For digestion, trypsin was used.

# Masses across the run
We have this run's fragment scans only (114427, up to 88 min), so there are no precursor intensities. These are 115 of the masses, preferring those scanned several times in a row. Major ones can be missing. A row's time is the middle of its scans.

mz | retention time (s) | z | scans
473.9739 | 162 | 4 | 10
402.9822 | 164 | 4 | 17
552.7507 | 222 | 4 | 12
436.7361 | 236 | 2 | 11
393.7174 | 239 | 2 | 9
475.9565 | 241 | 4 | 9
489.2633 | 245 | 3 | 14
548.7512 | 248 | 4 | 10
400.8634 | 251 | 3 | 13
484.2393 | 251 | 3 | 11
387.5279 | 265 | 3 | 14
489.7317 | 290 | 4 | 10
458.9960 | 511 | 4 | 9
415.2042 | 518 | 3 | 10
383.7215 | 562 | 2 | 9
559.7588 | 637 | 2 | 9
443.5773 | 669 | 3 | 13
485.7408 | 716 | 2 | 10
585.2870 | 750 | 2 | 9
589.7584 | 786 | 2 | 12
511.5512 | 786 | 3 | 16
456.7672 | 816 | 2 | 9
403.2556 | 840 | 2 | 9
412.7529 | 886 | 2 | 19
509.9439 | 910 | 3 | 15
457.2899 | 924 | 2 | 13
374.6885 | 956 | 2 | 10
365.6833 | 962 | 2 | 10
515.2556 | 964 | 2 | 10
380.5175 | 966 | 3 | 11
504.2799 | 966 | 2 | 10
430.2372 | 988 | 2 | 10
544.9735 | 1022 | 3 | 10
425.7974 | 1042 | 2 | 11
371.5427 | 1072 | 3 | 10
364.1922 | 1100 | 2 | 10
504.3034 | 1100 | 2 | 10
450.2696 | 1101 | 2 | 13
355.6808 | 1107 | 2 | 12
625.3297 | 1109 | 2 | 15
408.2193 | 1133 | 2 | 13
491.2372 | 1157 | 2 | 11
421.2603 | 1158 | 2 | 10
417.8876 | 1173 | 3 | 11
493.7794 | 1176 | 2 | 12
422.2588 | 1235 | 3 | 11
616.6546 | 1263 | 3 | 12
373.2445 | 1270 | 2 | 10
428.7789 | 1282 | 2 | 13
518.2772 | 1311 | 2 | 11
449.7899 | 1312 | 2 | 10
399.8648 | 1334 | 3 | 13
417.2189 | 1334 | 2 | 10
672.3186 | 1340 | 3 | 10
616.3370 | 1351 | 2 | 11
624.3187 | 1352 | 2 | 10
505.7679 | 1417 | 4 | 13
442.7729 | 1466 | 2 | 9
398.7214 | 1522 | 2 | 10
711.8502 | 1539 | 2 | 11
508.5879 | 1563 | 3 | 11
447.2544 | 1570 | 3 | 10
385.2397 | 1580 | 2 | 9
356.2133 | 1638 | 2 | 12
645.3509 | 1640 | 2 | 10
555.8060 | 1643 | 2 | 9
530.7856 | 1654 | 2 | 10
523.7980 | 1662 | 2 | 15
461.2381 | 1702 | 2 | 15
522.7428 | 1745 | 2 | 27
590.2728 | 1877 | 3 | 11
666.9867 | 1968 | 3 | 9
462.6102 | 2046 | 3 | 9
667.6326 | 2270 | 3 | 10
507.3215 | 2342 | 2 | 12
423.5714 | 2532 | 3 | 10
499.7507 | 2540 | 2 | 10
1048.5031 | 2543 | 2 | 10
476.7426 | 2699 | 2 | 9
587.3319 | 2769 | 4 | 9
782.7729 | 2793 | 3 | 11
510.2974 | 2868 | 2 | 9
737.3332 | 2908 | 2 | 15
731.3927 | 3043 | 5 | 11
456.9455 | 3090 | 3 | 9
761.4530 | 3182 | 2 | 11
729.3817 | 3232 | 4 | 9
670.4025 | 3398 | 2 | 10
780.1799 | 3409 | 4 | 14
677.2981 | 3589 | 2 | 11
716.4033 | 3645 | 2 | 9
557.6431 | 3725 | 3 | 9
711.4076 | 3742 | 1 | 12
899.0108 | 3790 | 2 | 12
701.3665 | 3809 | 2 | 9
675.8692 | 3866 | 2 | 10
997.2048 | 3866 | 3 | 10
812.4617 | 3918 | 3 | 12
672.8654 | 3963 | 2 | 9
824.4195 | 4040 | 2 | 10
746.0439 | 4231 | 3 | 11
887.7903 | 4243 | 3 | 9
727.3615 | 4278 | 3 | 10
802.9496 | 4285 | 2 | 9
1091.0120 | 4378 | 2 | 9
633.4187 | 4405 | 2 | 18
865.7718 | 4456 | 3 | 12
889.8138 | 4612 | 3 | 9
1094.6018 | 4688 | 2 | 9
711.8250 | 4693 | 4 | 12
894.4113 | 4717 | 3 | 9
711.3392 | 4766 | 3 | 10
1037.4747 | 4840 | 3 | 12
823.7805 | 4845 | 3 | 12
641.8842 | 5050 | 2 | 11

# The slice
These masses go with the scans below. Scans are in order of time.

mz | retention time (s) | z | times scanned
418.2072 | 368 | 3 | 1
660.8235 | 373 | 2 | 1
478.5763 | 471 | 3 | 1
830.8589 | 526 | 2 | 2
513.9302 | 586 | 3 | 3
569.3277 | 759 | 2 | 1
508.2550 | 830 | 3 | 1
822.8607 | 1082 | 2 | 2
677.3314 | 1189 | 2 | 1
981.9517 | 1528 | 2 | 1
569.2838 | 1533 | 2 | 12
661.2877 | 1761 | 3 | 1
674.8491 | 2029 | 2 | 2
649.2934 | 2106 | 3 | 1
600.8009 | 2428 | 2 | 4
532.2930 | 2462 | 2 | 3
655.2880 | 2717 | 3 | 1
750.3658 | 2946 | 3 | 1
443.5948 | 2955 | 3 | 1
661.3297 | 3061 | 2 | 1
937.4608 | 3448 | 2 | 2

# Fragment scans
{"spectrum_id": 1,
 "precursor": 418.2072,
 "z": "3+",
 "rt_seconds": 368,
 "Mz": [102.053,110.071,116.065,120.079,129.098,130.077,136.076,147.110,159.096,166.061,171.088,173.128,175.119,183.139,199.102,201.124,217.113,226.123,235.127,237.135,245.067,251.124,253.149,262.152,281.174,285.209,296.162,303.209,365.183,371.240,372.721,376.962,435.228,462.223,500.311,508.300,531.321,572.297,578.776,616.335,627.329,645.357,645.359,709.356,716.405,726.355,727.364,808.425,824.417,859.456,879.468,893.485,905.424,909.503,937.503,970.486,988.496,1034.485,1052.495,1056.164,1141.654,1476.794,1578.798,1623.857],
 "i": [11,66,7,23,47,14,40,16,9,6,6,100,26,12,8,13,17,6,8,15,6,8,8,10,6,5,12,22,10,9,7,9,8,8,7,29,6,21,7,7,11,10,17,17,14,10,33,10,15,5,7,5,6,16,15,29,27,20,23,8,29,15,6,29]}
Identified fragments: 173.128 a2, 110.071 imm H, 508.300 y4-CH4SO, 988.496 y8-CH4SO, 175.119 y1, 1052.495 y8, 572.297 y4, 1034.485 y8-H2O, 709.356 y5, 201.124 b2, 808.425 y6, 645.357 y5-CH4SO, 371.240 y3-CH4SO, 859.456 y7-CH4SO
Peptide call: SIEDVHHLM[+15.9949]R
How sure: confident

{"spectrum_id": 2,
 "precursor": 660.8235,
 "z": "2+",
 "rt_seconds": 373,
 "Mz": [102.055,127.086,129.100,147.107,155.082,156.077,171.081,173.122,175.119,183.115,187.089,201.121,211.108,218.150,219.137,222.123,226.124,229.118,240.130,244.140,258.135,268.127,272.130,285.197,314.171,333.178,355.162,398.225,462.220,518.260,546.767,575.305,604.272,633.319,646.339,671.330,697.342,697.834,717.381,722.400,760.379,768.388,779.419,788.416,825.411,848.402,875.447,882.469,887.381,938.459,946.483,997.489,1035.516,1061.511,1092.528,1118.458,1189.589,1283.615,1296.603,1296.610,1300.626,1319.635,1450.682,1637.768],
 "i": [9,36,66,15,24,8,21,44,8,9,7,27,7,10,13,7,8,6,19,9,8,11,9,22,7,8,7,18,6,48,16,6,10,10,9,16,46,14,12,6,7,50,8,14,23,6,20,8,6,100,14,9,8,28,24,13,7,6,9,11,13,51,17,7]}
Identified fragments: 1061.511 y11, 201.121 y2-NH3, 875.447 y9, 946.483 y10, 788.416 y8, 717.381 y7, 218.150 y2, 102.055 a1, 646.339 y6, 333.178 y3, 355.162 b3-H2O, 575.305 y5, 462.220 y4
Peptide call: EKDASAAALEDAK picked at isotope +2
How sure: probable

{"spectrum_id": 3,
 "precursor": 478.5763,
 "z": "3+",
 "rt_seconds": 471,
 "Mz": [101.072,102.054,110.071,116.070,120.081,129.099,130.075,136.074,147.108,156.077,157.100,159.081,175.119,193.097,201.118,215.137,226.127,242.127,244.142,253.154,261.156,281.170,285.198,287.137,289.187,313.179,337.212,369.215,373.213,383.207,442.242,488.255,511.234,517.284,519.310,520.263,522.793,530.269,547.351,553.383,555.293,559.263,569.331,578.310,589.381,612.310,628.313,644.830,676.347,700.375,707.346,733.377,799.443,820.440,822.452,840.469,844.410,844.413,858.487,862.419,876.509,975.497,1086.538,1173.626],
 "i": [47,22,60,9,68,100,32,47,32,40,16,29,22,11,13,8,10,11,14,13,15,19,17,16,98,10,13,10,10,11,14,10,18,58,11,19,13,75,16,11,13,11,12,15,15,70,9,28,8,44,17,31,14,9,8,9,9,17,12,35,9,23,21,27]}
Identified fragments: 110.071 imm H, 101.072 imm Q, 156.077 y1, 862.419 y8, 733.377 y7, 975.497 y9, 102.054 imm E, 1086.538 y10-NH3, 520.263 y4, 383.207 y3, 488.255 y9(2+), 844.410 y8-H2O, 676.347 y6
Peptide call: TASAQLEGGVHNLH
How sure: confident

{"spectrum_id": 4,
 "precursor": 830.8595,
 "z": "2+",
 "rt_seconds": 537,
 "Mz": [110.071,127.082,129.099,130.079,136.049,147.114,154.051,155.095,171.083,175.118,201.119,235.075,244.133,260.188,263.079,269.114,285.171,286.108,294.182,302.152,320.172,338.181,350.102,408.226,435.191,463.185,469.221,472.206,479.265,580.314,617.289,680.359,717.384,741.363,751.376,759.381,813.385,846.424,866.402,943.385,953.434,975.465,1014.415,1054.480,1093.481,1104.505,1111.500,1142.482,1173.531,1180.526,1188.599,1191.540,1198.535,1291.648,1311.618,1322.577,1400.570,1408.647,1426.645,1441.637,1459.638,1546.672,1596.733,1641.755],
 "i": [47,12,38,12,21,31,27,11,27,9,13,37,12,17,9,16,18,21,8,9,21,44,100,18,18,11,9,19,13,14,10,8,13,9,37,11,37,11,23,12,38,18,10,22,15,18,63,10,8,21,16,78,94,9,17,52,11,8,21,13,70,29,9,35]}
Identified fragments: 350.102 b3, 1198.535 y12, 1111.500 y11, 953.434 y9, 235.075 b2, 751.376 y7, 147.114 y1, 866.402 y8, 1054.480 y10, 1180.526 y12-H2O, 1426.645 y14, 435.191 a4, 408.226 y3, 1311.618 y13, 580.314 y5, 479.265 y4, 463.185 b4, 294.182 y2, 1408.647 y14-H2O
Peptide call: SM[+15.9949]DLSGTSDGNTANFK
How sure: confident

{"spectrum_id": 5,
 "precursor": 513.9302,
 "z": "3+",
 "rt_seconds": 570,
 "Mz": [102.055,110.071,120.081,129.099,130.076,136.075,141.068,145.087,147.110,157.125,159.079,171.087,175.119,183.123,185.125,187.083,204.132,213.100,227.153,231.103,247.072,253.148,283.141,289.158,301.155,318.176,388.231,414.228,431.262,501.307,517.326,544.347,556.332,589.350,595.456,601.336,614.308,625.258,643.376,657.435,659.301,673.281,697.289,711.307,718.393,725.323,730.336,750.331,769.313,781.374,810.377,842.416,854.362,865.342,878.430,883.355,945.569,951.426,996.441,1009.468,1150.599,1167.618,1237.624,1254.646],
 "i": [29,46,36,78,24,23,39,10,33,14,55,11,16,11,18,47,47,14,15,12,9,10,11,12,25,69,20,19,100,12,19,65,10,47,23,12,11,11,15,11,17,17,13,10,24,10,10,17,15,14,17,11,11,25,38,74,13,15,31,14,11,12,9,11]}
Identified fragments: 431.262 y4, 883.355 b9, 318.176 y3, 544.347 y5, 159.079 a2, 204.132 y2, 110.071 imm H, 996.441 b10, 102.055 imm E, 865.342 b9-H2O, 769.313 b8, 1167.618 y11, 625.258 b6, 1254.646 y12, 657.435 y6, 1237.624 y12-NH3
Peptide call: GEVSHDGSNLIINGK
How sure: confident

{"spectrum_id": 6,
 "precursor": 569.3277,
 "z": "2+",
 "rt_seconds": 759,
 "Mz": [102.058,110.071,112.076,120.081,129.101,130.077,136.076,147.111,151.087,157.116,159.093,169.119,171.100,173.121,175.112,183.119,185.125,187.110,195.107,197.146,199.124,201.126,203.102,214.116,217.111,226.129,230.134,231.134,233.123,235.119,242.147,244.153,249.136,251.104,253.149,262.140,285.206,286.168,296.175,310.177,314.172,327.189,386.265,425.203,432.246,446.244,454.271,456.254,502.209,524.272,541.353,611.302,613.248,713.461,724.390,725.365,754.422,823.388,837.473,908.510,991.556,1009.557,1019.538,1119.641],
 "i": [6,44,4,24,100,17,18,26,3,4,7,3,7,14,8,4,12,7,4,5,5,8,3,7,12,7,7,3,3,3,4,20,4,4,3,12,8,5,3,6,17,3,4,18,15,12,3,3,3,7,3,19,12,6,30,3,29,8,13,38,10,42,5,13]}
Identified fragments: 129.101 y1-H2O, 1009.557 y9, 908.510 y8, 724.390 y6, 147.111 y1, 611.302 y5, 136.076 imm Y, 425.203 y3, 837.473 y7, 446.244 y8-NH3(2+), 262.140 y2, 991.556 b9, 524.272 y4, 713.461 b7
Peptide call: KTAILSVYDK
How sure: confident

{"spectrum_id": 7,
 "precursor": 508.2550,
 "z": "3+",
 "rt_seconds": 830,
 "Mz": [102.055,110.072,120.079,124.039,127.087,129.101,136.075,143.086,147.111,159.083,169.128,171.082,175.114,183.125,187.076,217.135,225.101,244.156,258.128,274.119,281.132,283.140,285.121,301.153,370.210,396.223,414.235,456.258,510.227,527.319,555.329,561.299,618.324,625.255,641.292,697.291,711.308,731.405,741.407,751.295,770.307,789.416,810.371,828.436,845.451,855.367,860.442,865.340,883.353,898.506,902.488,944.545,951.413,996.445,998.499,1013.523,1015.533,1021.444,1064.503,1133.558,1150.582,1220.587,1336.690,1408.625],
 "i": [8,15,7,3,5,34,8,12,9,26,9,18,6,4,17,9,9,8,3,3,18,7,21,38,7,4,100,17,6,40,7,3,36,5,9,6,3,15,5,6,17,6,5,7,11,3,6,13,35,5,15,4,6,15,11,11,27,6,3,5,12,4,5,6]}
Relative to scan 5, this peptide measures about 17.03 Da lighter. The peaks in common include scan 5's b6, b9 and b10. Shifted by that mass: that scan's y3 to 301.153, y4 to 414.235, y5 to 527.319, y11 to 1150.582.
Identified fragments: 414.235 y4, 527.319 y5, 301.153 y3, 883.353 b9, 129.101 y1-H2O, 996.445 b10, 110.072 imm H, 865.340 b9-H2O, 1150.582 y11, 1013.523 y10, 147.111 y1, 102.055 imm E, 283.140 y3-H2O, 751.295 b8-H2O, 510.227 b5, 625.255 b6, 898.506 y9, 1336.690 y13, 1133.558 y11-NH3, 1220.587 y12-NH3, 396.223 y4-H2O
Peptide call: GEVSHDGSNLIIN[-17.0265]GK
How sure: likely

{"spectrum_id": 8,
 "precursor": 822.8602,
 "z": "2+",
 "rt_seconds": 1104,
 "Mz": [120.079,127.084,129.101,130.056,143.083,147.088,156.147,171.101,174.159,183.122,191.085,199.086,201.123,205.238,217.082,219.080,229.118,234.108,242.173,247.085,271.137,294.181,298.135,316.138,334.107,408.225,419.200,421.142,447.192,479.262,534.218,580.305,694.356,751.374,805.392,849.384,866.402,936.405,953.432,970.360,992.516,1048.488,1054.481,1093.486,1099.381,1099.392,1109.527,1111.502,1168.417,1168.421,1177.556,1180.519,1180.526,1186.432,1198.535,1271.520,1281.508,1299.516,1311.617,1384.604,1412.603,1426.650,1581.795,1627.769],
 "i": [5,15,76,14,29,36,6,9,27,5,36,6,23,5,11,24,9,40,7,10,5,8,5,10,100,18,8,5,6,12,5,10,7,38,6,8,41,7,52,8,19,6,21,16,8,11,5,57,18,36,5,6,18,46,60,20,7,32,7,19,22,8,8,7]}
Compared with scan 4, the neutral mass is about 16.00 Da lighter. Recurring here: that scan's y7, y8, y9, y10, y11, y12, y13 and y14. Shifted by that mass: scan 4's b2 to 219.080, b3 to 334.107, b4 to 447.192.
Identified fragments: 334.107 b3, 129.101 y1-H2O, 1198.535 y12, 1111.502 y11, 953.432 y9, 866.402 y8, 751.374 y7, 191.085 a2, 219.080 b2, 201.123 int. LS, 1054.481 y10, 1180.526 y12-H2O, 408.225 y3, 1093.486 y11-H2O, 479.262 y4, 580.305 y5, 229.118 int. DL, 1426.650 y14, 294.181 y2, 936.405 y9-NH3, 1311.617 y13, 694.356 y6, 447.192 b4, 120.079 imm F, 534.218 b5
Peptide call: SMDLSGTSDGNTANFK
How sure: confident

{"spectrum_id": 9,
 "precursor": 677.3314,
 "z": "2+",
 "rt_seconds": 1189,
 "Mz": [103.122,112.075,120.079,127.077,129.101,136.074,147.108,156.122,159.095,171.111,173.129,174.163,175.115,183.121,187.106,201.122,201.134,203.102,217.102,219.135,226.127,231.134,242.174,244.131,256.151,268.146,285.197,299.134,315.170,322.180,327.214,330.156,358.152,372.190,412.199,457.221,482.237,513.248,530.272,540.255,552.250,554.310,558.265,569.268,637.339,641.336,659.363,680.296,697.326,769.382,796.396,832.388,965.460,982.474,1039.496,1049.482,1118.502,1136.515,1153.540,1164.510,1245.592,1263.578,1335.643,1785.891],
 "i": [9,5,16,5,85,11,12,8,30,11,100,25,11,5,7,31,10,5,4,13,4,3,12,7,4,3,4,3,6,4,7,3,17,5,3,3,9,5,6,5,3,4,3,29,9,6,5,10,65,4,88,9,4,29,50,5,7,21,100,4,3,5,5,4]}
Identified fragments: 1153.540 y10, 173.129 a2, 796.396 y7, 697.326 y6, 1039.496 y9, 201.122 b2, 569.268 y5, 982.474 y8, 1136.515 y10-NH3, 358.152 int. NGW, 136.074 imm Y, 680.296 y6-NH3, 482.237 y4, 530.272 a5, 315.170 b3, 372.190 b4, 540.255 b5-H2O, 457.221 int. VNGW, 558.265 b5
Peptide call: TVNGWVQSYGSR
How sure: confident

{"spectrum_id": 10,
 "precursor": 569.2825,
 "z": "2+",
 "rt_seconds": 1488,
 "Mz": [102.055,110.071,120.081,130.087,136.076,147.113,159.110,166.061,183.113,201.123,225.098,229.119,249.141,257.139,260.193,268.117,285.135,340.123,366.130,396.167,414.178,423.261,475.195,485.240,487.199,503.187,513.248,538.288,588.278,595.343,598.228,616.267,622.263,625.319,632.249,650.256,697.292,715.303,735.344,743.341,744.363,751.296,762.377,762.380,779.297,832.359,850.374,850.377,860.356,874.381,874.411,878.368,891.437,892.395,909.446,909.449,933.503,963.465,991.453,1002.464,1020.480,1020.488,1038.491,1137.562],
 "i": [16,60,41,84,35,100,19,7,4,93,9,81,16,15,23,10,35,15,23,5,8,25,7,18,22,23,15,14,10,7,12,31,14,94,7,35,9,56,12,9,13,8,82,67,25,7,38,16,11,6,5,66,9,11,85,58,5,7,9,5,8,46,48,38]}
Identified fragments: 147.113 y1, 625.319 y5, 201.123 a2, 909.446 y7, 130.087 y1-NH3, 762.377 y6, 229.119 b2, 878.368 b7, 110.071 imm H, 715.303 b6, 1038.491 y8, 120.081 imm F, 850.374 a7, 1137.562 p, 285.135 int. FH, 136.076 imm Y, 423.261 y3, 366.130 int. SDY, 503.187 int. HSDY, 102.055 imm E, 257.139 int. FH-CO, 340.123 int. HSD, 513.248 b4, 538.288 y4, 744.363 y6-H2O, 860.356 b7-H2O, 697.292 b6-H2O, 991.453 b8, 891.437 y7-H2O, 225.098 int. HS, 414.178 int. EFH, 1020.480 y8-H2O, 396.167 int. EFH-H2O
Peptide call: VEFHSDYIK
How sure: confident

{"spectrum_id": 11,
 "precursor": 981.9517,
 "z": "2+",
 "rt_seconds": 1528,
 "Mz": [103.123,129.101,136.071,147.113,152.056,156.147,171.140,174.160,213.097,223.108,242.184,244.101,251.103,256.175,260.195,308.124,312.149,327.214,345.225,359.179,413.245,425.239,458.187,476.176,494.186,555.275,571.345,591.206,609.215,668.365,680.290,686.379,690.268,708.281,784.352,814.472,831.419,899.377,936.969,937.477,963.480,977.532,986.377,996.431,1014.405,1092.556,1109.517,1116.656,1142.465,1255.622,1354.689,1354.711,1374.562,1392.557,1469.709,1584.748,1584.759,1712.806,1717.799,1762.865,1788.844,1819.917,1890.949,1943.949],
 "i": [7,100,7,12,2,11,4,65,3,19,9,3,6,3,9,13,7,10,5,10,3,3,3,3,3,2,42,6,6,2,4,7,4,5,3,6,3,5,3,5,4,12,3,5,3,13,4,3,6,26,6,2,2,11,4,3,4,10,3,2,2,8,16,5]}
Identified fragments: 129.101 y1-H2O, 571.345 y5, 1255.622 y10, 223.108 a2, 1092.556 y9, 308.124 b3, 977.532 y8, 147.113 y1, 1392.557 b12, 1712.806 y15, 242.184 y2-H2O, 260.195 y2, 686.379 y6, 814.472 y7, 251.103 b2, 591.206 b6-H2O, 1354.689 y11, 609.215 b6, 708.281 b7, 1469.709 y12, 690.268 b7-H2O, 680.290 a7, 1584.748 y13, 494.186 b5, 986.377 b9, 784.352 y13-NH3(2+), 425.239 int. PDVI, 476.176 b5-H2O, 668.365 y6-H2O, 1374.562 b12-H2O
Peptide call: SYGADDVYDYKDPDVIK
How sure: confident

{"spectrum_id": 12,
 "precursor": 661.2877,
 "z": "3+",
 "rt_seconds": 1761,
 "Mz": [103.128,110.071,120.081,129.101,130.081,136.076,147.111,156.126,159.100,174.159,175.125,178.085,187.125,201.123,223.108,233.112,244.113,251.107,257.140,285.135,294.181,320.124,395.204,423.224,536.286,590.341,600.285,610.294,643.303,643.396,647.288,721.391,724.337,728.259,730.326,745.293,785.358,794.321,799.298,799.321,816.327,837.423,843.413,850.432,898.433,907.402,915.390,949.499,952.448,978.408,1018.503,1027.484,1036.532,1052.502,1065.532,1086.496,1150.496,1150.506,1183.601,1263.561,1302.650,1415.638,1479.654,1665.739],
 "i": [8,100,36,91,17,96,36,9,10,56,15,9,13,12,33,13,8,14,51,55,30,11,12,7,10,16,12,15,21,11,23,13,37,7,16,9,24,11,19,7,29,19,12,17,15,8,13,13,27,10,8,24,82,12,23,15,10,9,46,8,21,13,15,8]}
Identified fragments: 110.071 imm H, 136.076 imm Y, 223.108 a2, 647.288 y5, 730.326 y6-CH4SO, 1479.654 y12, 1086.496 y9-CH4SO, 251.107 b2, 843.413 y7-CH4SO, 395.204 y3, 320.124 b3-H2O, 794.321 y6, 1150.496 y9, 1263.561 y10, 907.402 y7, 1665.739 y14-CH4SO
Peptide call: YSSYSELNEIM[+15.9949]HDYGR picked at isotope +2
How sure: probable

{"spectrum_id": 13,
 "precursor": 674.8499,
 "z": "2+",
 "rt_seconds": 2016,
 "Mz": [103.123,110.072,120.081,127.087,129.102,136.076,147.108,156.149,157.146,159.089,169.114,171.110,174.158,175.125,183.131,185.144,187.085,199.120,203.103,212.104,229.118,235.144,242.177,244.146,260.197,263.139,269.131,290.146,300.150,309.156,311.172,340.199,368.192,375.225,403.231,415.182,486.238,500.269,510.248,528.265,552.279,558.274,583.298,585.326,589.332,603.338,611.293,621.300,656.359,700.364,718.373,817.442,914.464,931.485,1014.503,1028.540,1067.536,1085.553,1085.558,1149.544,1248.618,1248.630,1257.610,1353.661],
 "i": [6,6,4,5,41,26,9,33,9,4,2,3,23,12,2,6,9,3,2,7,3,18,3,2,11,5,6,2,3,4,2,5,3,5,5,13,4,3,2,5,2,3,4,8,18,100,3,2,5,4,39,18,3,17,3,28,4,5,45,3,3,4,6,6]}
Identified fragments: 1085.558 y10, 718.373 y6, 1028.540 y9, 136.076 imm Y, 589.332 y5, 235.144 a2, 817.442 y7, 931.485 y8, 403.231 y3, 263.139 b2, 700.364 y6-H2O, 1248.618 y11, 914.464 y8-NH3, 368.192 int. GPNV, 290.146 y2, 311.172 int. PNV
Peptide call: VYGPNVESVIDR picked at isotope +1
How sure: confident

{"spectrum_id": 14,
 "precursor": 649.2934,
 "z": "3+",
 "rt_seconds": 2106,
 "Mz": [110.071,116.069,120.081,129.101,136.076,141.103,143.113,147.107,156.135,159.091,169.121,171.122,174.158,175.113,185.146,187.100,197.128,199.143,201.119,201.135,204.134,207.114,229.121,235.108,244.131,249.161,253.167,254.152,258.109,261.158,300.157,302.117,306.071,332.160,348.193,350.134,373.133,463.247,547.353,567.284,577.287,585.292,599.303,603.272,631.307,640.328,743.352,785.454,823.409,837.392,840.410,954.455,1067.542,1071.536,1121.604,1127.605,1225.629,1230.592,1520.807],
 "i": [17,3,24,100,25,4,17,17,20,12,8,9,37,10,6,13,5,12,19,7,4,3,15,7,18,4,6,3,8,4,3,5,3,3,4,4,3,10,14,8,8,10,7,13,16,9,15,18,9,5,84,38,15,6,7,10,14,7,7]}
Identified fragments: 840.410 y7, 954.455 y8, 136.076 imm Y, 110.071 imm H, 229.121 b2, 1067.542 y9, 743.352 y6, 159.091 imm W, 258.109 int. GEA, 599.303 y4, 1230.592 y10, 348.193 int. AYL, 300.157 y4(2+), 373.133 int. DGEA, 207.114 y3(2+)
Peptide call: IDDDGEAYLNPGSWHTR
How sure: confident

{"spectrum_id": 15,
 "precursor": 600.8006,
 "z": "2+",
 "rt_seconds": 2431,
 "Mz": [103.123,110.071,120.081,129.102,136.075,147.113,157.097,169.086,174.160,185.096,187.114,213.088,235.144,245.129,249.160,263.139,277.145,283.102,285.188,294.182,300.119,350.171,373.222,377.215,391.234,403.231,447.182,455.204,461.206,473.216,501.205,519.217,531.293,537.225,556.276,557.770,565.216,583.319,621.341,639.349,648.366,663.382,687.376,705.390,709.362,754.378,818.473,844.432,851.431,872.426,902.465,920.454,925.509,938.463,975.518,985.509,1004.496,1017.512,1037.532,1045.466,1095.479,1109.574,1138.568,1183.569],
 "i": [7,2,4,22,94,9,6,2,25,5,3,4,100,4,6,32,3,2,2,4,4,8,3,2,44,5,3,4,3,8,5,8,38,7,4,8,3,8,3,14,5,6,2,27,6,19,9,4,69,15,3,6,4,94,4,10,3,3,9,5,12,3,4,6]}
Identified fragments: 235.144 a2, 136.075 imm Y, 938.463 y8, 851.431 y7, 391.234 y3, 263.139 b2, 129.102 y1-H2O, 754.378 y6, 639.349 y5, 147.113 y1, 1037.532 y9, 350.171 b3, 920.454 y8-H2O, 213.088 int. PD, 300.119 int. SPD, 120.081 imm F, 294.182 y2, 245.129 b2-H2O, 461.206 int. PDFT, 373.222 y3-H2O, 621.341 y5-H2O
Peptide call: YVSPDFTPFK
How sure: confident

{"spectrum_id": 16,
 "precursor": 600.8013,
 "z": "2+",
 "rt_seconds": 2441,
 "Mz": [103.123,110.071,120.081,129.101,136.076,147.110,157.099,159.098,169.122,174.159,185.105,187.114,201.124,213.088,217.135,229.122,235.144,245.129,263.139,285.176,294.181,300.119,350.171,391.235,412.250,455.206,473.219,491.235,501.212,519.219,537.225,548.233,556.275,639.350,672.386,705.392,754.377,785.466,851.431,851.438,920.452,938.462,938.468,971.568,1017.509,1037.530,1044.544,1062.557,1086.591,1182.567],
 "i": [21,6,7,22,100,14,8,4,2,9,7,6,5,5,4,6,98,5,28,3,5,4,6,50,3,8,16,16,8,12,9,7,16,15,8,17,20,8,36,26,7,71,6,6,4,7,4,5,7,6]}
Same precursor as scan 15 and at about the same time. Shared peaks include scan 15's b3, y2, y3, y5, y6, y7, y8 and y9.
Identified fragments: 136.076 imm Y, 235.144 a2, 938.462 y8, 391.235 y3, 851.431 y7, 263.139 b2, 129.101 y1-H2O, 754.377 y6, 639.350 y5, 120.081 imm F, 1037.530 y9, 920.452 y8-H2O, 350.171 b3, 213.088 int. PD, 294.181 y2, 245.129 b2-H2O, 300.119 int. SPD
Peptide call: YVSPDFTPFK
How sure: confident
Probable co-eluting peptide: IDSVIHFAGLK (2+, m/z 600.34): 672.386 y6, 785.466 y7, 971.568 y9, 1086.591 y10

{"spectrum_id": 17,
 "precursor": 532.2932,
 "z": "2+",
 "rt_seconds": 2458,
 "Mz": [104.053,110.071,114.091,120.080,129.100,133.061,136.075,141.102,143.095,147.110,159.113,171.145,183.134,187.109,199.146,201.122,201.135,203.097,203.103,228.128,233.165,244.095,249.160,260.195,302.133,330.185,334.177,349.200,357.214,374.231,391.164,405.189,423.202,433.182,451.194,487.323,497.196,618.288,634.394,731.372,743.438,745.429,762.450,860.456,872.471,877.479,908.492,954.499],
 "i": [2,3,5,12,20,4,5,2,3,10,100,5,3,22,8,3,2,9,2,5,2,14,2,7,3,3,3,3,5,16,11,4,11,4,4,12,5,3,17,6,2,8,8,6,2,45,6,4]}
Identified fragments: 159.113 a2, 877.479 y7, 187.109 b2, 129.100 y1-H2O, 634.394 y5, 120.080 imm F, 487.323 y4, 147.110 y1, 762.450 y6, 745.429 y6-NH3, 260.195 y2, 860.456 y7-NH3, 357.214 y3-NH3, 302.133 b3
Peptide call: SVDQFLNLK
How sure: confident

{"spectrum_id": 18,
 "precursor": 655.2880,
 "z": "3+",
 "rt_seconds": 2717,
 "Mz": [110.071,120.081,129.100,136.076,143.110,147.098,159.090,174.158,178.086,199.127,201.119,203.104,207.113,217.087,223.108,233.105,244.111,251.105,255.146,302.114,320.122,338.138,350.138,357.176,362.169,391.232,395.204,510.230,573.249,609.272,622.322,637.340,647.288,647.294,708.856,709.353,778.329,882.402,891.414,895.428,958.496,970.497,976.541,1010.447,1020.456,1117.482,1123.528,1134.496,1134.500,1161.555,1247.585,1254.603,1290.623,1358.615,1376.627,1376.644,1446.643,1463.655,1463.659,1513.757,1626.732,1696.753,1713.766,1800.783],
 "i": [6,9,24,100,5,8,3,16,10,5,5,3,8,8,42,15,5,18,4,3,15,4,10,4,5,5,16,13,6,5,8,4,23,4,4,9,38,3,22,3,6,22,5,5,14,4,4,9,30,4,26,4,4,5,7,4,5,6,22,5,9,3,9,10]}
Identified fragments: 136.076 imm Y, 223.108 a2, 778.329 y6, 1134.500 y9, 1247.585 y10, 647.288 y5, 1463.659 y12, 891.414 y7, 251.105 b2, 395.204 y3, 320.122 b3-H2O, 1020.456 y8, 510.230 y4, 1800.783 y15, 1713.766 y14, 1626.732 y13, 1376.627 y11, 110.071 imm H, 1446.643 y12-NH3, 1358.615 y11-H2O, 338.138 b3, 1117.482 y9-NH3, 357.176 int. ELN
Peptide call: YSSYSELNEIMHDYGR
How sure: confident
Probable co-eluting peptide: SFDVPPPVIDDASPYSQK (3+, m/z 654.65): 622.322 y5, 709.353 y6, 1010.447 y9, 1123.528 y10, 1513.757 y14

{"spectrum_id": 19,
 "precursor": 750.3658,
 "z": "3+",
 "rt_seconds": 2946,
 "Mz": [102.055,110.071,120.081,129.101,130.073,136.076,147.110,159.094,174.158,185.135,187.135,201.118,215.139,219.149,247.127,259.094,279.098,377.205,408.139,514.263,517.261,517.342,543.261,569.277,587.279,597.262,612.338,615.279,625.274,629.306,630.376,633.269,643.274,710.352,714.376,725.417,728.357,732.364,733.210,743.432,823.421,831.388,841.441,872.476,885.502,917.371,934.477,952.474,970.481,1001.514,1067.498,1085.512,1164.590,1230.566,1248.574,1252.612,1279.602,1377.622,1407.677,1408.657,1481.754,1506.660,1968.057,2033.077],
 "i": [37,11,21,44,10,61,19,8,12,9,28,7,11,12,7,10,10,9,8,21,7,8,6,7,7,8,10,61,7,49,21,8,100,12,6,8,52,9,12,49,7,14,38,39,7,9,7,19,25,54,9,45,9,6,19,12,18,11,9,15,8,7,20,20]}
Identified fragments: 136.076 imm Y, 1001.514 b9, 728.357 y6, 743.432 b7, 1085.512 y9, 129.101 y1-H2O, 872.476 b8, 841.441 y7, 102.055 imm E, 970.481 y8, 514.263 y4, 952.474 y8-H2O, 1248.574 y10, 1279.602 b11, 1408.657 b12, 710.352 y6-H2O, 215.139 int. TL, 1377.622 y11, 110.071 imm H, 279.098 int. YD, 612.338 b6-H2O, 259.094 int. EE, 377.205 y3, 1067.498 y9-H2O, 1164.590 b10, 725.417 b7-H2O, 408.139 int. EYD, 1506.660 y12, 823.421 y7-H2O, 517.261 b5, 543.261 y9(2+), 1230.566 y10-H2O
Peptide call: KGTETLIEEYDELVDHTEK
How sure: confident

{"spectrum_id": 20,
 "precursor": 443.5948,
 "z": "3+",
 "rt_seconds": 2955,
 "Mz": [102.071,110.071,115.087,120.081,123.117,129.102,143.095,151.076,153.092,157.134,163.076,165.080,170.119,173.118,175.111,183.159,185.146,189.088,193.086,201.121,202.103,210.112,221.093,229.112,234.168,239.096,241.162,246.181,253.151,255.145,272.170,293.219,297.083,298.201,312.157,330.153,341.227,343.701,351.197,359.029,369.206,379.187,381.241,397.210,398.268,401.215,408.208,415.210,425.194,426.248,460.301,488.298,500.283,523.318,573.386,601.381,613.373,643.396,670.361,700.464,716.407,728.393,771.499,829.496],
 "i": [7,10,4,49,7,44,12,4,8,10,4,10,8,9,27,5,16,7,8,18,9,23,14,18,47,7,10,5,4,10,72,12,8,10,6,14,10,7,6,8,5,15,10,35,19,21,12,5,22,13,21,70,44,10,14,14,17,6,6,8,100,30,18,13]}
Identified fragments: 716.407 b6, 272.170 y2, 488.298 b4, 120.081 imm F, 500.283 y4, 728.393 y6, 401.215 y3, 460.301 a4, 613.373 y5, 601.381 b5, 573.386 a5, 829.496 b7, 341.227 b3, 255.145 y2-NH3
Peptide call: RLAFIDLVEPR
How sure: confident

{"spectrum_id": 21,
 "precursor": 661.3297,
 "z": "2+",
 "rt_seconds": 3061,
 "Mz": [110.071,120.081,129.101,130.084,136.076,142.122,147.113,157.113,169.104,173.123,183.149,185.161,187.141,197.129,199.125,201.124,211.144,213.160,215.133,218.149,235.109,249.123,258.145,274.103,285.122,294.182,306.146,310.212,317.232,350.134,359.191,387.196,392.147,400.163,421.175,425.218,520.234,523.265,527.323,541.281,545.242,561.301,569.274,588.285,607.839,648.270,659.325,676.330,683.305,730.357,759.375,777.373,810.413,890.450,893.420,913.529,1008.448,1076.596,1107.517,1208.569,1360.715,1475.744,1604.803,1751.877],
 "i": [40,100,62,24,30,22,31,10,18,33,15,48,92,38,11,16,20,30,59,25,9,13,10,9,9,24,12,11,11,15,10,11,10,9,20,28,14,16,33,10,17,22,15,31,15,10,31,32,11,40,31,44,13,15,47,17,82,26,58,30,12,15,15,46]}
Identified fragments: 120.081 imm F, 187.141 a2, 1008.448 y8, 129.101 y1-H2O, 1107.517 y9, 893.420 y7, 730.357 y6, 197.129 b2-H2O, 147.113 y1, 659.325 y5, 588.285 y4, 136.076 imm Y, 1208.569 y10, 425.218 y3, 130.084 y1-NH3, 294.182 y2, 421.175 int. DYAA, 201.124 int. TV, 350.134 int. DYA, 306.146 int. YAA, 235.109 int. YA
Peptide call: ITVDYAAYMFK
How sure: confident

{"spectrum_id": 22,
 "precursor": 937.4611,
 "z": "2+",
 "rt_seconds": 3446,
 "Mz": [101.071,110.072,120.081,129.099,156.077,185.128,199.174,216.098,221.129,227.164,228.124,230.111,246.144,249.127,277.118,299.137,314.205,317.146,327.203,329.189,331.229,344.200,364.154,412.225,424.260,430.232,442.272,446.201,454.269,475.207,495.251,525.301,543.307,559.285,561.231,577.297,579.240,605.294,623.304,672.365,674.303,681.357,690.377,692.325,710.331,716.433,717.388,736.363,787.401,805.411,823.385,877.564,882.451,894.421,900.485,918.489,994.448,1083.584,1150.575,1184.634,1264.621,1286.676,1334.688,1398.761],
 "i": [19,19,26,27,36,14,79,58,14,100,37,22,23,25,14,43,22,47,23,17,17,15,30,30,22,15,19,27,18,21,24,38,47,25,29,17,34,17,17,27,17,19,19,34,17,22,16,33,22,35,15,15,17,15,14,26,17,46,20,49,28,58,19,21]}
Identified fragments: 736.363 y7, 120.081 imm F, 495.251 y4, 1150.575 y11, 101.071 imm Q
Peptide call: AFNLMFETAIGPSGQYK
How sure: possible

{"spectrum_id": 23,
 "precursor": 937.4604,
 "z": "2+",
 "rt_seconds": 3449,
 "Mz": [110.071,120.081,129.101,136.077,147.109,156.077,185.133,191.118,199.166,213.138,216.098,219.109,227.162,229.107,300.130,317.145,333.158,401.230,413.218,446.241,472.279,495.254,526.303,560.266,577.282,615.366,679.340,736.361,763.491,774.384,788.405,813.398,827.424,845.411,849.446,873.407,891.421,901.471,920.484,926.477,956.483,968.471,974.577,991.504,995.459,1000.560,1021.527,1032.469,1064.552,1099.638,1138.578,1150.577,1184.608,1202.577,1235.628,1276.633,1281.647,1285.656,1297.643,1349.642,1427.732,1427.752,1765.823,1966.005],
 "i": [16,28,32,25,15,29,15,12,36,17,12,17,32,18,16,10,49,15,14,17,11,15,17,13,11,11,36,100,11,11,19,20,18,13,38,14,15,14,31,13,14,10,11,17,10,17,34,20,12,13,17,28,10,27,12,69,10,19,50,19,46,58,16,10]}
Identified fragments: 736.361 y7, 1297.643 y12, 333.158 b3, 849.446 y8, 679.340 y6, 1021.527 y10, 129.101 y1-H2O, 920.484 y9, 1150.577 y11, 120.081 imm F, 136.077 imm Y, 446.241 b4, 219.109 b2, 1138.578 b10, 495.254 y4, 191.118 a2, 577.282 b5
Peptide call: AFNLMFETAIGPSGQYK
How sure: confident

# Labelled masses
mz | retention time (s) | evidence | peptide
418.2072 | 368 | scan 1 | SIEDVHHLM[+15.9949]R
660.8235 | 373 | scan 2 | EKDASAAALEDAK picked at isotope +2
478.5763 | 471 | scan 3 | TASAQLEGGVHNLH
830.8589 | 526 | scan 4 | SM[+15.9949]DLSGTSDGNTANFK
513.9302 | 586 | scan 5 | GEVSHDGSNLIINGK
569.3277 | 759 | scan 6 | KTAILSVYDK
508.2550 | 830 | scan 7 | GEVSHDGSNLIIN[-17.0265]GK (uncertain)
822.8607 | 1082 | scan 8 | SMDLSGTSDGNTANFK
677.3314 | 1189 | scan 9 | TVNGWVQSYGSR
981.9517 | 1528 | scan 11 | SYGADDVYDYKDPDVIK
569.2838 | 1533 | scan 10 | VEFHSDYIK
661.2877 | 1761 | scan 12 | YSSYSELNEIM[+15.9949]HDYGR picked at isotope +2
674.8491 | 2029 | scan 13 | VYGPNVESVIDR picked at isotope +1
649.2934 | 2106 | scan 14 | IDDDGEAYLNPGSWHTR
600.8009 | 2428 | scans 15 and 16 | YVSPDFTPFK
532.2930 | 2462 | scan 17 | SVDQFLNLK
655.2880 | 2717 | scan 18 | YSSYSELNEIMHDYGR
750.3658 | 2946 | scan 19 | KGTETLIEEYDELVDHTEK
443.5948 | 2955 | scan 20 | RLAFIDLVEPR
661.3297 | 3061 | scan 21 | ITVDYAAYMFK
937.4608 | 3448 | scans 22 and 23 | AFNLMFETAIGPSGQYK